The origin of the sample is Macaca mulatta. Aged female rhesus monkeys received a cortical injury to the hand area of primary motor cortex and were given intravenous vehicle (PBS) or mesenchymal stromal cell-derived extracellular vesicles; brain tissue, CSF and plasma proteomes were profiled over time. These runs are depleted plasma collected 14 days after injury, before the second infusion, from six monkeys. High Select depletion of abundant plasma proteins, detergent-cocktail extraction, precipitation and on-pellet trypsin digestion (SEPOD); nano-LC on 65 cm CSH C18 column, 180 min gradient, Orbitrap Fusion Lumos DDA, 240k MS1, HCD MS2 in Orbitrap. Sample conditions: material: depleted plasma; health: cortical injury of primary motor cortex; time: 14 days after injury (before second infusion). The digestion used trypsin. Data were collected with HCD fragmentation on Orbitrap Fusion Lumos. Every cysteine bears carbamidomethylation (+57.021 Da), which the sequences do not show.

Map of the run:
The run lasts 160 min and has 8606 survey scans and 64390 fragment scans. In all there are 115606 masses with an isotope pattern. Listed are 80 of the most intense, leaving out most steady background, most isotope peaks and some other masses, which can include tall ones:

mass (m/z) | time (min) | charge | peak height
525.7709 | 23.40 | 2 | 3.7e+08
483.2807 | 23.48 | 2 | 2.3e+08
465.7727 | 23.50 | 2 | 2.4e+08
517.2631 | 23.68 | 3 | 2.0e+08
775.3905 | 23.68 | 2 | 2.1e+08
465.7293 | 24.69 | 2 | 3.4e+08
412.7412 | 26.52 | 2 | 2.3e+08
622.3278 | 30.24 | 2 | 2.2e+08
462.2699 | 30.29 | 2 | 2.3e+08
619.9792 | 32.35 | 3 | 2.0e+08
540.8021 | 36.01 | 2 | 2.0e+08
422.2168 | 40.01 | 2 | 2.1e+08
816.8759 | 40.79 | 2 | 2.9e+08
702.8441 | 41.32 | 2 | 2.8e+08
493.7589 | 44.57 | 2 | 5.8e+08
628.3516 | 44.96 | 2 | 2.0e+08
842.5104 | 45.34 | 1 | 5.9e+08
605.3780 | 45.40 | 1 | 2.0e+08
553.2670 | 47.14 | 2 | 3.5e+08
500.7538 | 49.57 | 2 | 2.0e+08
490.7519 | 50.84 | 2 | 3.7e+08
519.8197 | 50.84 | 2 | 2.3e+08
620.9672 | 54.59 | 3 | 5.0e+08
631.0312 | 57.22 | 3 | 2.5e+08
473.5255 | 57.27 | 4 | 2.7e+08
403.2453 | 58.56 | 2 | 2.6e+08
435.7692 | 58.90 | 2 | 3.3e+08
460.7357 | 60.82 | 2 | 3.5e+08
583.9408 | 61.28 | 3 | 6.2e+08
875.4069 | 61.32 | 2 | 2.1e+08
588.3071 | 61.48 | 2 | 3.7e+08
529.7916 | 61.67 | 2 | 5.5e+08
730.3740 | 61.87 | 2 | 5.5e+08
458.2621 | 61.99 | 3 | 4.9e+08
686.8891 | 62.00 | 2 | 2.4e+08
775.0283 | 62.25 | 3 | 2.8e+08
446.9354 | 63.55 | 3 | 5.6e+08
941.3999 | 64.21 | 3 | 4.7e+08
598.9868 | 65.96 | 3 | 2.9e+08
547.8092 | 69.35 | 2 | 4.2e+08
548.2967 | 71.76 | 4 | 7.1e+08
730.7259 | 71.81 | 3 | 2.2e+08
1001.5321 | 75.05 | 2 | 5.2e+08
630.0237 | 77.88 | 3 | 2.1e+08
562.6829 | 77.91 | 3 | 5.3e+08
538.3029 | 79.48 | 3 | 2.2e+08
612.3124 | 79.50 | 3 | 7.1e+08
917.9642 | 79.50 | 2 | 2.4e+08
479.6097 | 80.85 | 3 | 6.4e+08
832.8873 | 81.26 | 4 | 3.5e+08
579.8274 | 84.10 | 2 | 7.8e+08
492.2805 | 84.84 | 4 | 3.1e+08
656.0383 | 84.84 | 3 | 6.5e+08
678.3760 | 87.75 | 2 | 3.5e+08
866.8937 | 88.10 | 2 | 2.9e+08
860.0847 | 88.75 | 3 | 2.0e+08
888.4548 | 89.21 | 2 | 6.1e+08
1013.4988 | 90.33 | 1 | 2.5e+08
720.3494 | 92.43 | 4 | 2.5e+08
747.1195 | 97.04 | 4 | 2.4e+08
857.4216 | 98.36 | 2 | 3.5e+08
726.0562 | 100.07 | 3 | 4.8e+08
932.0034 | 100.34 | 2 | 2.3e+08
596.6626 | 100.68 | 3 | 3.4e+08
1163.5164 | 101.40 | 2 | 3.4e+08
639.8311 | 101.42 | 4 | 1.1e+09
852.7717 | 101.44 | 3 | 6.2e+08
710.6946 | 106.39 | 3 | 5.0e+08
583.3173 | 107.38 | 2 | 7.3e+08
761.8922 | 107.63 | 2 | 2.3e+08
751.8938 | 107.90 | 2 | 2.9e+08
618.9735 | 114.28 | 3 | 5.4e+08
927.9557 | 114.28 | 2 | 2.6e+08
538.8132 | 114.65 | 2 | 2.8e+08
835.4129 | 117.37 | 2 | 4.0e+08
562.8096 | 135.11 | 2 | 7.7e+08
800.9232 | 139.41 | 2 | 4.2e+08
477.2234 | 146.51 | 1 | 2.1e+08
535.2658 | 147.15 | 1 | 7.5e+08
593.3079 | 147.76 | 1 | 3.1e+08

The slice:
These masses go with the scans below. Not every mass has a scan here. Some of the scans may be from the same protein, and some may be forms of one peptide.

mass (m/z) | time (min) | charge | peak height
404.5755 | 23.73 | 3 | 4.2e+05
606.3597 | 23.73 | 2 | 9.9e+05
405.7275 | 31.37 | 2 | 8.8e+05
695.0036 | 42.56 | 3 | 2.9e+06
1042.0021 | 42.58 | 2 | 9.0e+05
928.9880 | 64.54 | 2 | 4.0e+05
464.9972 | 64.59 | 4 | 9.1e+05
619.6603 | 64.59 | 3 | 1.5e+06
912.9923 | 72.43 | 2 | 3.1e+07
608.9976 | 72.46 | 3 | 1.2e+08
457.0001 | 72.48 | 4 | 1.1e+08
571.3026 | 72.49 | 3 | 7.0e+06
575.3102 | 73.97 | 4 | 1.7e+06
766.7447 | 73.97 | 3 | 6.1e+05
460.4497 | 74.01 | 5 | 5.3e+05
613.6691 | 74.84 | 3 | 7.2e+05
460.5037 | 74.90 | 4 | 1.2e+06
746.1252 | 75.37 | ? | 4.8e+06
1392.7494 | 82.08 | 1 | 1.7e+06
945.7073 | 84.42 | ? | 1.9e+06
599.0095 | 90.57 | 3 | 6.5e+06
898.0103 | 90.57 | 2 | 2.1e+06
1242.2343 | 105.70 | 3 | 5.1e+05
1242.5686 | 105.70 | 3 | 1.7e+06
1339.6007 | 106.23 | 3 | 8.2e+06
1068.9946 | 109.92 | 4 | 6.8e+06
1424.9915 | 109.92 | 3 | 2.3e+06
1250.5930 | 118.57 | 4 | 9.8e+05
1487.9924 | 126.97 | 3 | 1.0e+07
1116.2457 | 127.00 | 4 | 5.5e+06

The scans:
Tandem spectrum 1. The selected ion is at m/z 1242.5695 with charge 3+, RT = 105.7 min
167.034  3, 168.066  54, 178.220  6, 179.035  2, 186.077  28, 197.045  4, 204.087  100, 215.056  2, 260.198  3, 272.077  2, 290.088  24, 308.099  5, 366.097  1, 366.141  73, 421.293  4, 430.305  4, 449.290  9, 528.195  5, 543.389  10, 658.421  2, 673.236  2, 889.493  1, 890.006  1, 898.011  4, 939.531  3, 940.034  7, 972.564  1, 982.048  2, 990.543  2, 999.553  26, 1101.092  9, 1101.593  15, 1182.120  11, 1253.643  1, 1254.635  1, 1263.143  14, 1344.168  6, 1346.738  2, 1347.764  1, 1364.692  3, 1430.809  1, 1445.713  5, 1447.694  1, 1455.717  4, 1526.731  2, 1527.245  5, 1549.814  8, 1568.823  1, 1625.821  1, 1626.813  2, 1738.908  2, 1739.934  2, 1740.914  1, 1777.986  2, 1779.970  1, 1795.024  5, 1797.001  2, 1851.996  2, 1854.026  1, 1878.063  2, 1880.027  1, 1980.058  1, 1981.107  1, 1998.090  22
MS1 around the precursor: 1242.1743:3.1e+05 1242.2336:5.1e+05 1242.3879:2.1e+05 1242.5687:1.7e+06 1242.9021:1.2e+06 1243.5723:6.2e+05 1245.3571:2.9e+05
Peptide matches:
1. VVLHPN[+1929.6719]YSQVDIGLIK selected as M+1, probable
Matched peaks:
HexNAc 204.087
HexHexNAc 366.141
HexNAc-2H2O 168.066
HexNAc-H2O 186.077
Y1^2 999.553
NeuGc-H2O 290.088
Y1 1998.090
Y2^2 M+1 1101.593
Y4^2 1263.143
Y3^2 1182.120
y5 543.389
b4 449.290
Y2^2 1101.092
Y5^2 1344.168
NeuGc 308.099
Hex2HexNAc 528.195
Y0 1795.024
y4 430.305
a4 421.293
Y0^2 898.011
y2 260.198
y12 1346.738
y6 658.421

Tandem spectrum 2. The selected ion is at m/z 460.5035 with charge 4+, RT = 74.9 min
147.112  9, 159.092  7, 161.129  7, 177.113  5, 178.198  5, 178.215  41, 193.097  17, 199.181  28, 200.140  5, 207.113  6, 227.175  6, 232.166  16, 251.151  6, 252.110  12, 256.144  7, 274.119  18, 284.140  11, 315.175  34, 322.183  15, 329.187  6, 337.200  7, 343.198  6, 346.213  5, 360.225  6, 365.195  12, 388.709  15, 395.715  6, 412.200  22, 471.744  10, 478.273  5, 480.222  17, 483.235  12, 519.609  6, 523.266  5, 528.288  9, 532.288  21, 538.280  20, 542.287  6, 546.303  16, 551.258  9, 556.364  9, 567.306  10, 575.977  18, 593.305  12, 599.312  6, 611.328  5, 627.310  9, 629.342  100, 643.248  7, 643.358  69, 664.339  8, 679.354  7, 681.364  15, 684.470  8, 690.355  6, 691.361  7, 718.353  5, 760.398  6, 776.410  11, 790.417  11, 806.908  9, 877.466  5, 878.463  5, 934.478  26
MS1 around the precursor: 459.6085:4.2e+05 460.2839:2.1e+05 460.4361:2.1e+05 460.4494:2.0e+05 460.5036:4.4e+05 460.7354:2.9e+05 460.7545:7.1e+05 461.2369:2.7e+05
Peptide matches: unidentified

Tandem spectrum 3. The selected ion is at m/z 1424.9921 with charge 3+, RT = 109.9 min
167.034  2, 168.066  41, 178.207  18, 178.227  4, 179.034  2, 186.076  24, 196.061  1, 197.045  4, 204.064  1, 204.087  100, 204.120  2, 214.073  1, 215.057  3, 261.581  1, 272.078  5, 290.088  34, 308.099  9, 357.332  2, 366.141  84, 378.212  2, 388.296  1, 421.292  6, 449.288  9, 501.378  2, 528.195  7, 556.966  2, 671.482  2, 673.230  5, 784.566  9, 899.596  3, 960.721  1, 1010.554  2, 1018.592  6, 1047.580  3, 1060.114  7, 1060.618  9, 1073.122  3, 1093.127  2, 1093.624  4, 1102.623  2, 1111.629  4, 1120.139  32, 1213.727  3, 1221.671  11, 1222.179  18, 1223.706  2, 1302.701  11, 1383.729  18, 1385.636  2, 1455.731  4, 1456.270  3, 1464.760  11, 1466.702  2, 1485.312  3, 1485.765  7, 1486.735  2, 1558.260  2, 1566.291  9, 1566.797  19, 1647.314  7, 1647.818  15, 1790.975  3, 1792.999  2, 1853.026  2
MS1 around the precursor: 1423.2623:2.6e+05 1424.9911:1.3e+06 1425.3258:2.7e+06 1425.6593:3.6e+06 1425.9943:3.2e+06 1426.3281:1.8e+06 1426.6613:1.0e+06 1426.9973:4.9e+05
Peptide matches:
1. VVLHPN[+2236.7623]YSQVDIGLIKLK, probable
Matched peaks:
HexNAc 204.087
HexHexNAc 366.141
HexNAc-2H2O 168.066
NeuGc-H2O 290.088
Y1^2 1120.139
HexNAc-H2O 186.076
Y2^2 M+1 1222.179
Y4^2 1383.729
Y3^2 1302.701
Y2^2 1221.671
Y5^2 1464.760
NeuGc 308.099
b4 449.288
y7 784.566
Hex2HexNAc 528.195
a4 421.292
Y0^2 1018.592
y8 899.596
y6 671.482
y4 501.378
y3 388.296

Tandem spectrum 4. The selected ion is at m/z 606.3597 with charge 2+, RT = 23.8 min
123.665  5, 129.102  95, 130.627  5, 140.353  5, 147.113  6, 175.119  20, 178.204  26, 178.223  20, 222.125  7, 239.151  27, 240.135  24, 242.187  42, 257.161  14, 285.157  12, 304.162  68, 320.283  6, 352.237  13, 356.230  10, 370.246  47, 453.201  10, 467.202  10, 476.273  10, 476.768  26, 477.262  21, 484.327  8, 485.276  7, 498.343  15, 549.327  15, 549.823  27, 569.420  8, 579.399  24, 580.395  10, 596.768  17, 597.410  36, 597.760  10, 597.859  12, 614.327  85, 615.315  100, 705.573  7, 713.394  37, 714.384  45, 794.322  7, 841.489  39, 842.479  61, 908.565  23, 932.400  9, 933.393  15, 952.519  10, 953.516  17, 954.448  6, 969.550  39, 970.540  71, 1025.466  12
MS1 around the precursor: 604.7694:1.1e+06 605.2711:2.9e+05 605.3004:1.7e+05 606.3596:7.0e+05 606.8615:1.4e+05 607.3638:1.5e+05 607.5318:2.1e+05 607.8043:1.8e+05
Peptide matches:
1. LKQKVPVN[+0.9840]ER, secure
Matched peaks:
y5 615.315
y8 970.540
y2 304.162
y7 842.479
b3 370.246
y6 714.384
b2 242.187
b5 597.410
y9^2 549.823
y8-H2O^2 476.768
b5-H2O 579.399
b8 908.565
y8-NH3^2 477.262
y1 175.119
y8-NH3 953.516
b4 498.343
int(KQ) 257.161
b3-H2O 352.237
precursor-NH3^2 597.859
b5-NH3 580.395
y8-H2O 952.519
int(QKV) 356.230
int(KQKV) 484.327
a5 569.420

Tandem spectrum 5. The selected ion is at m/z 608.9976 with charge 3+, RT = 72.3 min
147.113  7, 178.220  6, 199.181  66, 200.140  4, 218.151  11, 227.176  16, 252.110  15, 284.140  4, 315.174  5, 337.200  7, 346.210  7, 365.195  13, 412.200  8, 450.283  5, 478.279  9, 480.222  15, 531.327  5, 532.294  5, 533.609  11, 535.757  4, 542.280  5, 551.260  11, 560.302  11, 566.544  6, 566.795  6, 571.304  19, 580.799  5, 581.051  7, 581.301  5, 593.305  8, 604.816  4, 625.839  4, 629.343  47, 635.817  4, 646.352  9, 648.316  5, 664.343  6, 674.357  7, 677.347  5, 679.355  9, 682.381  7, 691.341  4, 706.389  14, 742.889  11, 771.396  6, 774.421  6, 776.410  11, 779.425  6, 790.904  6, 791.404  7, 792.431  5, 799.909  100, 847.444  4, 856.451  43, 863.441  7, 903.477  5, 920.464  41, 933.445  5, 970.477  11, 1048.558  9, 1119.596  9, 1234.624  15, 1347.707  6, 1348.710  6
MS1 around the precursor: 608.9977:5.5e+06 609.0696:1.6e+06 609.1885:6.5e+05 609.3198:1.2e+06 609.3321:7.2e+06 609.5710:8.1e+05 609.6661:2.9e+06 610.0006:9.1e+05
Peptide matches:
1. ILGGHLDAKGSFPWQAK, secure
Matched peaks:
y15^2 799.909
a2 199.181
y5 629.343
y16^2 856.451
y8 920.464
y16^3 571.304
b2 227.176
y11 1234.624
int(GGH) 252.110
b7 706.389
int(LGGH) 365.195
y6 776.410
y10^2 560.302
y13^2 742.889
y15^3 533.609
y2 218.151
y10 1119.596
b5 478.279
y9 1048.558
int(PWQ) 412.200
y15-H2O^2 M+1 791.404
y12^2 674.357
y3 346.210
y7 863.441
y1 147.113
y12 M+1 1348.710
y15-H2O^2 790.904
y12 1347.707
y14^2 771.396
y4 532.294
a5 450.283
y5^2 315.174
int(PW) 284.140
y16-H2O^2 847.444
y2-H2O 200.140

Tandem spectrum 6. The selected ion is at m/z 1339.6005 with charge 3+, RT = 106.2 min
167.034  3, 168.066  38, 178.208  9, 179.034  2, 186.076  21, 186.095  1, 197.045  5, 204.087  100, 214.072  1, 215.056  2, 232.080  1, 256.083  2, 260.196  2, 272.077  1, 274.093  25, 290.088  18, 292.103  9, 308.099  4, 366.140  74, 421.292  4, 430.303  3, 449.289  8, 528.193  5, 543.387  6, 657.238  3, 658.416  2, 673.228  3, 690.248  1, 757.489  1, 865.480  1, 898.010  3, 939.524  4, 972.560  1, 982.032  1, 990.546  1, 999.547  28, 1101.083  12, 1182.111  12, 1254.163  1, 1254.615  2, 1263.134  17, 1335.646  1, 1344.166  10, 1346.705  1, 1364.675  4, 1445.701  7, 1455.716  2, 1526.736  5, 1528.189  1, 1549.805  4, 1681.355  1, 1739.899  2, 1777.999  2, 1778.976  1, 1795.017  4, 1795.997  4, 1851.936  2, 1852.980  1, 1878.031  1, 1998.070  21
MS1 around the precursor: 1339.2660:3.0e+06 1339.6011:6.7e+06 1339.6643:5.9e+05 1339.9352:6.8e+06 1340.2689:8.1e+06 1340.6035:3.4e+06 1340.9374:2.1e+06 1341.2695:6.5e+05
Peptide matches:
1. VVLHPN[+2220.7674]YSQVDIGLIK selected as M+1, probable
Matched peaks:
HexNAc 204.087
HexHexNAc 366.140
HexNAc-2H2O 168.066
Y1^2 999.547
NeuAc-H2O 274.093
HexNAc-H2O 186.076
Y1 1998.070
NeuGc-H2O 290.088
Y4^2 1263.134
Y2^2 1101.083
Y3^2 1182.111
Y5^2 1344.166
NeuAc 292.103
b4 449.289
y5 543.387
Hex2HexNAc 528.193
NeuGc 308.099
Y0 1795.017
a4 421.292
HexHexNAcNeuAc 657.238
y4 430.303
Y0^2 898.010
y6 658.416
y2 260.196
y9 972.560
y7 757.489
y12 1346.705

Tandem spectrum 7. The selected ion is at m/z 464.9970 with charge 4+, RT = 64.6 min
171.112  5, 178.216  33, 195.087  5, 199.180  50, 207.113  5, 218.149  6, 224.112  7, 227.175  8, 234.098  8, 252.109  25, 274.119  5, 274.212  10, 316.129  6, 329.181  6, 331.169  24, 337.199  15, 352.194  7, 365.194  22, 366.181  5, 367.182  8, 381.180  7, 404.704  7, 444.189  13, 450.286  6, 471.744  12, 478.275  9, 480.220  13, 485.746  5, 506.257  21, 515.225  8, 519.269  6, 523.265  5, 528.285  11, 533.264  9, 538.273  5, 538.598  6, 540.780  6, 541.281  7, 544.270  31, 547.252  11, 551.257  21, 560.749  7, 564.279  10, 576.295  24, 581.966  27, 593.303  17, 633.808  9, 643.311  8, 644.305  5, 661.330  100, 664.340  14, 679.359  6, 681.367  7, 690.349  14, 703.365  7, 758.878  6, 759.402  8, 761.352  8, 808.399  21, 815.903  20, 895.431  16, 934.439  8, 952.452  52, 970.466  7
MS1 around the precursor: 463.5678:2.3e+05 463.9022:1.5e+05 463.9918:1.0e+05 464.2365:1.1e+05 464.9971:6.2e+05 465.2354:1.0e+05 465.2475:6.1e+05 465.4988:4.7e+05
Compared with scan 5, the neutral mass is about 31.99 Da heavier. Shared peaks include scan 5's b2, b5 and y2. Moved by the same mass, divided by the ion's charge: that scan's y4 to 564.279, y5 to 661.330, y5^2 to 331.169, y6 to 808.399, y7 to 895.431.
Peptide matches:
1. ILGGHLDAKGSFPW[+31.9898]QAK, probable
Matched peaks:
y5 661.330
y8 952.452
a2 199.180
y15^3 544.270
y16^3 581.966
int(GGH) 252.109
y5^2 331.169
y10^2 576.295
int(LGGH) 365.194
y13^3 506.257
y6 808.399
y15^2 815.903
y7 895.431
y12^2 690.349
int(PW[+31.9898]Q) 444.189
y4-NH3 547.252
y4 564.279
b5 478.275
y11^2 633.808
int(PW[+31.9898]QA) 515.225
b2 227.175
y8-H2O 934.439
y6^2 404.704
y9^2 M+1 541.281
y2 218.149
int(PW[+31.9898]) 316.129
y9^2 540.780
y3-NH3 329.181
a5 450.286
y13^2 758.878
int(LG) 171.112
y5-NH3 644.305
int(GH) 195.087

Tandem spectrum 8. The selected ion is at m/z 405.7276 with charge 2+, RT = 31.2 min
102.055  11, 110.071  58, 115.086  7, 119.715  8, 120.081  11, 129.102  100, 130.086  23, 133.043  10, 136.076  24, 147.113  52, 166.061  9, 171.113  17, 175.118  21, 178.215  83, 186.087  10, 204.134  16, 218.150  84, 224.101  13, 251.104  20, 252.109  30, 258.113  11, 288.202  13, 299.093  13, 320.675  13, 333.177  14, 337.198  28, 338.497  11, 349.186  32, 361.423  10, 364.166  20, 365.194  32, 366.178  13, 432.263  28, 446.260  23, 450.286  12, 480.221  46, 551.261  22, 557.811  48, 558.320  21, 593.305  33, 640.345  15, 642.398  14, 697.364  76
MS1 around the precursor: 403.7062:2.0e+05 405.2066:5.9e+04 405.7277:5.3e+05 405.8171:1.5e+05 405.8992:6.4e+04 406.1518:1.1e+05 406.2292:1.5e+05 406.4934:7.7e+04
Against scan 5, this peptide measures about 1014.53 Da lighter. Shared peaks include that scan's y1 and y2. Shifted by that mass, divided by the ion's charge: that scan's y12 to 333.177 (y3 here), y16^2 to 349.186 (y7^2 here).
Peptide matches:
1. LGGHLDAK, secure
Matched peaks:
y1-H2O 129.102
y2 218.150
y7 697.364
imm(H) 110.071
y1 147.113
b6 593.305
y7^2 349.186
b4 365.194
int(GGH) 252.109
a4 337.198
y1-NH3 130.086
y4 446.260
b2 171.113
y6 640.345
y3 333.177
int(HLD) 366.178
y6^2 320.675

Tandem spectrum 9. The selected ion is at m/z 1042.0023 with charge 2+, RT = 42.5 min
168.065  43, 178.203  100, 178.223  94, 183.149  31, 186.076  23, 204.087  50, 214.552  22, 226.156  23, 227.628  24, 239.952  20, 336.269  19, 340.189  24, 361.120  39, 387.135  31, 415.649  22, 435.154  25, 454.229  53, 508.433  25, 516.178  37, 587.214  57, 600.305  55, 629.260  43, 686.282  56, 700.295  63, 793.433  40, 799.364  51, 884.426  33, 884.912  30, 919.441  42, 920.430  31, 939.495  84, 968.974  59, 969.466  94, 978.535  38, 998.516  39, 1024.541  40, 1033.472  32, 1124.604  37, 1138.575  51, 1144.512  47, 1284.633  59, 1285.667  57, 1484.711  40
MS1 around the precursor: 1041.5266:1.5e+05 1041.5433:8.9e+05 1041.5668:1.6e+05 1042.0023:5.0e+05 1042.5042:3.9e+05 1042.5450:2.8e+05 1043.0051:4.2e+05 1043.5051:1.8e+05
Peptide matches:
1. LPECEAVCGKPKNPADAVQ, secure
Matched peaks:
y9 939.495
b6 700.295
b18^2 968.974
y12 1284.633
int(PECEA) 587.214
int(PECEAV) 686.282
y6 600.305
int(PADAV) 454.229
b7 799.364
b10 1144.512
b5 629.260
b17^2 919.441
int(CEA) 361.120
int(PECE) 516.178
y11 1124.604
precursor-NH3^2 1033.472
a2 183.149
int(PEC) 387.135
b3 340.189

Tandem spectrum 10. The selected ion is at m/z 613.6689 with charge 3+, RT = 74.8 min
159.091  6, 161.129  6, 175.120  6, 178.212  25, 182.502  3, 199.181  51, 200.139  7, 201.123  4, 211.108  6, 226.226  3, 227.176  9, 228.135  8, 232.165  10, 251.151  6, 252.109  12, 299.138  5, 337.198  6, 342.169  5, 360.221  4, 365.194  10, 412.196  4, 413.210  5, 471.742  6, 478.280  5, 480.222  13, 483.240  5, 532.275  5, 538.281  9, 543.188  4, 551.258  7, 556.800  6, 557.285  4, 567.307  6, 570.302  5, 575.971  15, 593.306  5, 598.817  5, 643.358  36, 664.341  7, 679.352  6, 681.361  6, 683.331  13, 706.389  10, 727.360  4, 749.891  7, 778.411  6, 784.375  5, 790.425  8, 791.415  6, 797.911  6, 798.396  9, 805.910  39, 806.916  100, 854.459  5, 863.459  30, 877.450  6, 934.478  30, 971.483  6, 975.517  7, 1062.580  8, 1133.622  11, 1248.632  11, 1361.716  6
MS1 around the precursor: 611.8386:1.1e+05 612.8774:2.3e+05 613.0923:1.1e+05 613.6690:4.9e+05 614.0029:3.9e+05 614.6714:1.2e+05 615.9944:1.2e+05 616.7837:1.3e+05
Peptide matches: no confident match

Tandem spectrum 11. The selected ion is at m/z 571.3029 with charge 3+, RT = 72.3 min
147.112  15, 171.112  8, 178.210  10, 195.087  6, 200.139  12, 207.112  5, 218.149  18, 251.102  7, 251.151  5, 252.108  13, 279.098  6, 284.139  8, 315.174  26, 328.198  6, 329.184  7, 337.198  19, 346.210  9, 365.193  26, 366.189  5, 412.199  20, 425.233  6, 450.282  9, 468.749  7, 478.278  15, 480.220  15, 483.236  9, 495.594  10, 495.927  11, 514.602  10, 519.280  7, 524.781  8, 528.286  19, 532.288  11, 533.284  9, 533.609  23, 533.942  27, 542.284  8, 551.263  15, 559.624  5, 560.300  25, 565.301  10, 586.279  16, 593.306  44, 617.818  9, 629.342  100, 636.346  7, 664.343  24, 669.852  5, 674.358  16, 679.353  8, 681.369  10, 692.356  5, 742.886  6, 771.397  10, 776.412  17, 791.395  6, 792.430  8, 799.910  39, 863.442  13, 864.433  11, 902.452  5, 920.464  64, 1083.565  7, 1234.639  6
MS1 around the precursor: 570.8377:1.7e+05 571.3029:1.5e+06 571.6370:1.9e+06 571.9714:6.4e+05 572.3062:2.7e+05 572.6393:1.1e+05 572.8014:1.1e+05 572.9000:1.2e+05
Compared with scan 5, the neutral mass is about 113.08 Da lighter. The two peak together, so the shorter may have broken off the longer in the ion source. Recurring here: scan 5's y7, y8, y10^2, y12^2, y13^2, y14^2, y15^2 and y15^3. Moved by the same mass: that scan's b5 to 365.193 (b4 here), b7 to 593.306 (b6 here).
Peptide matches:
1. LGGHLDAKGSFPWQAK, secure
Matched peaks:
y5 629.342
y8 920.464
b6 593.306
y15^2 799.910
y15^3 M+1 533.942
b4 365.193
y5^2 315.174
y10^2 560.300
b7 664.343
y15^3 533.609
int(PWQ) 412.199
a4 337.198
y2 218.149
y6 776.412
y12^2 674.358
y1 147.112
b5 478.278
y7 863.442
int(GGH) 252.108
a3 200.139
y4 532.288
y13^3 M+1 495.927
y14^2 771.397
y13^3 495.594
y14^3 514.602
precursor-H2O^3 565.301
y3 346.210
a5 450.282
b11-H2O^2 533.284
y11^2 617.818
int(PWQA) 483.236
b2 171.112
b11^2 542.284
int(PW) 284.139
b8 792.430
y9^2 524.781
b11 1083.565
a7 636.346
b10^2 468.749
y3-NH3 329.184
b9^2 425.233
y3-H2O 328.198
int(GH) 195.087
y13^2 742.886
y15-NH3^2 791.395
int(HL) 251.151
y8-H2O 902.452

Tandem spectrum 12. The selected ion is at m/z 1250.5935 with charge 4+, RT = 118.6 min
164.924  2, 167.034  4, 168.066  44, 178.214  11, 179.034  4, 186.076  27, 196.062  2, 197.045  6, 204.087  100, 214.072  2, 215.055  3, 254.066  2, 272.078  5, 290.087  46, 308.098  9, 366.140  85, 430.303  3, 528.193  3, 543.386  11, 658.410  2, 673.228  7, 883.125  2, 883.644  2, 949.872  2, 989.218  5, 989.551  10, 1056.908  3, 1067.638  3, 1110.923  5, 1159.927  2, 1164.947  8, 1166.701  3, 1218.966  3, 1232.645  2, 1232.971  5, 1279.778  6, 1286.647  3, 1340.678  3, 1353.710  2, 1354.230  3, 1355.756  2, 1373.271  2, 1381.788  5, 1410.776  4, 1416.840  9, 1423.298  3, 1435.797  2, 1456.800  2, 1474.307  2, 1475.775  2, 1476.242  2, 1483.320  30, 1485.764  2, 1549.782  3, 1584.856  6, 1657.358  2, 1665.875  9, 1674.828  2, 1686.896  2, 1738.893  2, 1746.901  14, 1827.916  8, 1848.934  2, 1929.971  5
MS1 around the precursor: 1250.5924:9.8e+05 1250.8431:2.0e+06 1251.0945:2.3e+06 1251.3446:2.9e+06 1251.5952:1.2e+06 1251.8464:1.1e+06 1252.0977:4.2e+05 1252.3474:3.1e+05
Peptide matches:
1. KQLVEIEKVVLHPN[+2236.7623]YSQVDIGLIK, probable
Matched peaks:
HexNAc 204.087
HexHexNAc 366.140
NeuGc-H2O 290.087
HexNAc-2H2O 168.066
Y1^2 1483.320
HexNAc-H2O 186.076
Y4^2 1746.901
y5 543.386
Y1^3 M+1 989.551
NeuGc 308.098
b12 1416.840
Y3^2 1665.875
Y4^3 1164.947
Y2^2 1584.856
b11 1279.778
Y0^2 1381.788
Y3^3 1110.923
Y1^3 989.218
b10 1166.701
Y2^3 1056.908
Hex2HexNAc 528.193
y4 430.303
b9 1067.638
Y5^3 1218.966
y6 658.410
y11-NH3 1232.645

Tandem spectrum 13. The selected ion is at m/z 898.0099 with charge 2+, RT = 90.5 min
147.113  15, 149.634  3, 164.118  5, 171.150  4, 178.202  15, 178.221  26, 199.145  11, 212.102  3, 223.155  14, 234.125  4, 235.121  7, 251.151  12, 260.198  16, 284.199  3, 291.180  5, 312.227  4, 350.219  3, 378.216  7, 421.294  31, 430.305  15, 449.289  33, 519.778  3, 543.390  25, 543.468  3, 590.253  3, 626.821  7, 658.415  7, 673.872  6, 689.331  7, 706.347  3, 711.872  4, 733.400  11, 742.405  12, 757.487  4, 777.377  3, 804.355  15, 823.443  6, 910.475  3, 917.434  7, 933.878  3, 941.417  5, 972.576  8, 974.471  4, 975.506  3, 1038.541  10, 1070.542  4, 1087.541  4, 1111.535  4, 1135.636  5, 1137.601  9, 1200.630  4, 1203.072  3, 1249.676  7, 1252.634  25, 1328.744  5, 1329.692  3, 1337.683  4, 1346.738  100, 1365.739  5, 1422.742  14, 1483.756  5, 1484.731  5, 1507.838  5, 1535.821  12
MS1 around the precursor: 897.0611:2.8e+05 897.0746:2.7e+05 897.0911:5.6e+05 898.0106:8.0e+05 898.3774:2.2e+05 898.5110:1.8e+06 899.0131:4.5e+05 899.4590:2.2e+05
Peptide matches:
1. VVLHPNYSQVDIGLIK, secure
Matched peaks:
y12 1346.738
b4 449.289
a4 421.294
y5 543.390
b11 1252.634
y2 260.198
y4 430.305
y1 147.113
b13 1422.742
int(LH-CO) 223.155
int(LH) 251.151
b14 1535.821
y13^2 742.405
y13-H2O^2 733.400
b2 199.145
b9 1038.541
b10 1137.601
y9 972.576
int(PNYSQV) 689.331
y6 658.415
b11^2 626.821
y11 1249.676
int(HP) 235.121
y12^2 673.872
b7 823.443
a14 1507.838
b12 1365.739
y10 1135.636
y12-H2O 1328.744
a2 171.150
b3 312.227
b13^2 711.872
y7 757.487
y12-NH3 1329.692
int(IGL) 284.199
int(VLH) 350.219
int(PN) 212.102
b8 910.475
b9^2 519.778

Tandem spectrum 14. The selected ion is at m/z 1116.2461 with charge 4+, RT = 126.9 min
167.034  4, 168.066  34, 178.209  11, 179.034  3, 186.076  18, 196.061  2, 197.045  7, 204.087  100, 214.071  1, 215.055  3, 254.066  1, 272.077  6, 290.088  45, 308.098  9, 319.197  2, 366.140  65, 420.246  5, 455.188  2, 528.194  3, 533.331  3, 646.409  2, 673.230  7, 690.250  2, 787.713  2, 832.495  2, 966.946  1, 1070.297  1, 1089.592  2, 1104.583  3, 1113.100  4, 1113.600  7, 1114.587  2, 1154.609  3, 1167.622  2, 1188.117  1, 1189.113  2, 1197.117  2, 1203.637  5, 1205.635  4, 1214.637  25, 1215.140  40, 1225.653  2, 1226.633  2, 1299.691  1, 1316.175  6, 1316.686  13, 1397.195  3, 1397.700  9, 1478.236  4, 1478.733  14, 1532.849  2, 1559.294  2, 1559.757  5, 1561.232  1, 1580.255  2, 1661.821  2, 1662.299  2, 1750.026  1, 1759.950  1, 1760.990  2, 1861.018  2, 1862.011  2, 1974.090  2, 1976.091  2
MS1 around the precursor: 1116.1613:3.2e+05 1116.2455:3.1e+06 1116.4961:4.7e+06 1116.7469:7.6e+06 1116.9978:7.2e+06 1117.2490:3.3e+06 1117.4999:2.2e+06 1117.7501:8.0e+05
Peptide matches:
1. HN[+2236.7623]LTTGATLINEQWLLTTAK, probable
Matched peaks:
HexNAc 204.087
HexHexNAc 366.140
NeuGc-H2O 290.088
Y1^2 M+1 1215.140
HexNAc-2H2O 168.066
Y1^2 1214.637
HexNAc-H2O 186.076
Y4^2 M+1 1478.733
Y2^2 M+1 1316.686
NeuGc 308.098
Y3^2 M+1 1397.700
Y0^2 M+1 1113.600
Y2^2 1316.175
y10 1203.637
y4 420.246
Y0^2 1113.100
Y4^2 1478.236
y5 533.331
Hex2HexNAc 528.194
Y3^2 1397.195
y17 M+1 1862.011
y7 832.495
y18 1974.090
y6 646.409
y17 1861.018
y3 319.197
y9 1089.592
y11-NH3 1299.691
y16 1759.950

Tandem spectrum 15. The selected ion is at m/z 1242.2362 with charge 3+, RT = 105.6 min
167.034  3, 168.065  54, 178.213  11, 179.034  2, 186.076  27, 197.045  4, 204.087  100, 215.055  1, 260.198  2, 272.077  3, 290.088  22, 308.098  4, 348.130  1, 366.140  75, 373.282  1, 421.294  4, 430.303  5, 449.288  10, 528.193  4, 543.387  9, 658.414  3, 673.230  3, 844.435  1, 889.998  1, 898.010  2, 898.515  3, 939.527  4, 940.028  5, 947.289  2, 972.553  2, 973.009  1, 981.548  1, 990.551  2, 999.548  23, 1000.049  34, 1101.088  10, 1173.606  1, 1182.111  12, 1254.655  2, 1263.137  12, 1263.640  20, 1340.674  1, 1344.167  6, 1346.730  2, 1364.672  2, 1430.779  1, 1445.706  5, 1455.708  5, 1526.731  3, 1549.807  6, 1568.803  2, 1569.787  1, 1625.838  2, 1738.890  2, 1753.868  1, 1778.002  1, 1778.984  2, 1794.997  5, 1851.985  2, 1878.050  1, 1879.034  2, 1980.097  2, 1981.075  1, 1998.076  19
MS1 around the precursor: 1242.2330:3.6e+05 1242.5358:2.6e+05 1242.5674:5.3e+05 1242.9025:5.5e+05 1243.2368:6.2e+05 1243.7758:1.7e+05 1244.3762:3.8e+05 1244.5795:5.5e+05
Peptide matches:
1. VVLHPN[+1929.6719]YSQVDIGLIK, probable
Matched peaks:
HexNAc 204.087
HexHexNAc 366.140
HexNAc-2H2O 168.065
Y1^2 M+1 1000.049
HexNAc-H2O 186.076
Y1^2 999.548
NeuGc-H2O 290.088
Y4^2 M+1 1263.640
Y1 1998.076
Y3^2 1182.111
Y4^2 1263.137
b4 449.288
Y2^2 1101.088
y5 543.387
Y5^2 1344.167
y4 430.303
NeuGc 308.098
a4 421.294
Hex2HexNAc 528.193
Y0^2 M+1 898.515
y6 658.414
y2 260.198
Y0^2 898.010
y12 1346.730
y3 373.282

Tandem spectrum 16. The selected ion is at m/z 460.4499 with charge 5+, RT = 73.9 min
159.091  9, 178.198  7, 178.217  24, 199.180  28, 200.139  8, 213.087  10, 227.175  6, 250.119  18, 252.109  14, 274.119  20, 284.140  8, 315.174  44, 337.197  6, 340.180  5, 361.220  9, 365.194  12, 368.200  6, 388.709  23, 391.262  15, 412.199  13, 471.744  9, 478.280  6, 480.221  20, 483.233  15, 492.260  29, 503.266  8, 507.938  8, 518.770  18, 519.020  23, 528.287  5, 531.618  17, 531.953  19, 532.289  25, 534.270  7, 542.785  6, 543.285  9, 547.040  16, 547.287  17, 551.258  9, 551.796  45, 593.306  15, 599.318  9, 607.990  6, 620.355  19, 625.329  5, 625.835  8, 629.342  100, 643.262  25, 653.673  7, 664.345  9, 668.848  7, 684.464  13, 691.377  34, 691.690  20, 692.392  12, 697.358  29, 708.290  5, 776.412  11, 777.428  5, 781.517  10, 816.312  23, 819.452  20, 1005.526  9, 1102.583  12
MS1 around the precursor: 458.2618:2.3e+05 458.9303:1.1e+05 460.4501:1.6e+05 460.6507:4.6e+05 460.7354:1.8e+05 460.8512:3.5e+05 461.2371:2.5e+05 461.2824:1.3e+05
Against scan 5, the neutral mass is about 473.24 Da heavier. Shared peaks include that scan's b2 and b5. Shifted by that mass, divided by the ion's charge: that scan's y1 to 620.355 (y5 here), y3 to 819.452 (y7 here), y4 to 1005.526 (y8 here), y5 to 1102.583 (y9 here), y5^2 to 551.796 (y9^2 here).
Peptide matches:
1. ILGGHLDAKGSFPWQAKMVSR, secure
Matched peaks:
y9^2 551.796
y4 492.260
y12^2 697.358
a2 199.180
y14^3 M+2 532.289
y7 819.452
y14^3 M+1 531.953
y5 620.355
y14^3 531.618
int(PWQA) 483.233
int(GGH) 252.109
int(PWQ) 412.199
y9 1102.583
int(LGGH) 365.194
y3 361.220
imm(W) 159.091
y9-NH3^2 543.285
y8 1005.526
y8^2 503.266
y13^3 507.938
y11^2 668.848
y9^3 368.200
y9-H2O^2 542.785
b5 478.280
y6-H2O^2 337.197
b2 227.175
b8 777.428
y10^2 625.329

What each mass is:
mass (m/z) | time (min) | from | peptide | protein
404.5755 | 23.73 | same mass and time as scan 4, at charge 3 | LKQKVPVN[+0.9840]ER | DHODH
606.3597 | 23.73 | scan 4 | LKQKVPVN[+0.9840]ER | DHODH
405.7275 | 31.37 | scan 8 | LGGHLDAK | DHODH
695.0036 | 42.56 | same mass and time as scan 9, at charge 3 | LPECEAVCGKPKNPADAVQ | DHODH
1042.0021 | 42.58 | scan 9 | LPECEAVCGKPKNPADAVQ | DHODH
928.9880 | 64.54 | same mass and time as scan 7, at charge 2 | ILGGHLDAKGSFPW[+31.9898]QAK | DHODH
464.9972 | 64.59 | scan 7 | ILGGHLDAKGSFPW[+31.9898]QAK | DHODH
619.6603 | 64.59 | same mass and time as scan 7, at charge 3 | ILGGHLDAKGSFPW[+31.9898]QAK | DHODH
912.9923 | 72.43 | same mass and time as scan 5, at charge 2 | ILGGHLDAKGSFPWQAK | DHODH
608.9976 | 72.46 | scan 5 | ILGGHLDAKGSFPWQAK | DHODH
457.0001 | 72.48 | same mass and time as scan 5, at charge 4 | ILGGHLDAKGSFPWQAK | DHODH
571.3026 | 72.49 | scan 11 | LGGHLDAKGSFPWQAK | DHODH
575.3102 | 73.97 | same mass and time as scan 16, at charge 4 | ILGGHLDAKGSFPWQAKMVSR | DHODH
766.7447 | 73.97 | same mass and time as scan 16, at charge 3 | ILGGHLDAKGSFPWQAKMVSR | DHODH
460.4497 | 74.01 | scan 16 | ILGGHLDAKGSFPWQAKMVSR | DHODH
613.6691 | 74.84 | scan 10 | no label | -
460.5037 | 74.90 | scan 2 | no label | -
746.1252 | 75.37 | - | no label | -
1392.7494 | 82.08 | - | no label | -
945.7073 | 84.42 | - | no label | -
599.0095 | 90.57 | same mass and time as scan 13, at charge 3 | VVLHPNYSQVDIGLIK | DHODH
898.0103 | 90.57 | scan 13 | VVLHPNYSQVDIGLIK | DHODH
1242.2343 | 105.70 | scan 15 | VVLHPN[+1929.6719]YSQVDIGLIK | DHODH
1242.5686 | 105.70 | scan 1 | VVLHPN[+1929.6719]YSQVDIGLIK selected as M+1 | DHODH
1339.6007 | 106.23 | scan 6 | VVLHPN[+2220.7674]YSQVDIGLIK selected as M+1 | DHODH
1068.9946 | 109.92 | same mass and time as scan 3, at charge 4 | VVLHPN[+2236.7623]YSQVDIGLIKLK | DHODH
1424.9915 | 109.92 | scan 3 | VVLHPN[+2236.7623]YSQVDIGLIKLK | DHODH
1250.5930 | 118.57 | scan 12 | KQLVEIEKVVLHPN[+2236.7623]YSQVDIGLIK | DHODH
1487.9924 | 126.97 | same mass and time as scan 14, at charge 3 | HN[+2236.7623]LTTGATLINEQWLLTTAK | DHODH
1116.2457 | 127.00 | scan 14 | HN[+2236.7623]LTTGATLINEQWLLTTAK | DHODH

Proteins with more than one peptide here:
- Scans 1, 3, 4, 5, 6, 7, 8, 9, 11, 12, 13, 14, 15 and 16: 10 peptides of Haptoglobin (DHODH, F6Z0R5). These scans cover residues 84-102, 104-144 and 170-203 of its 348 residues.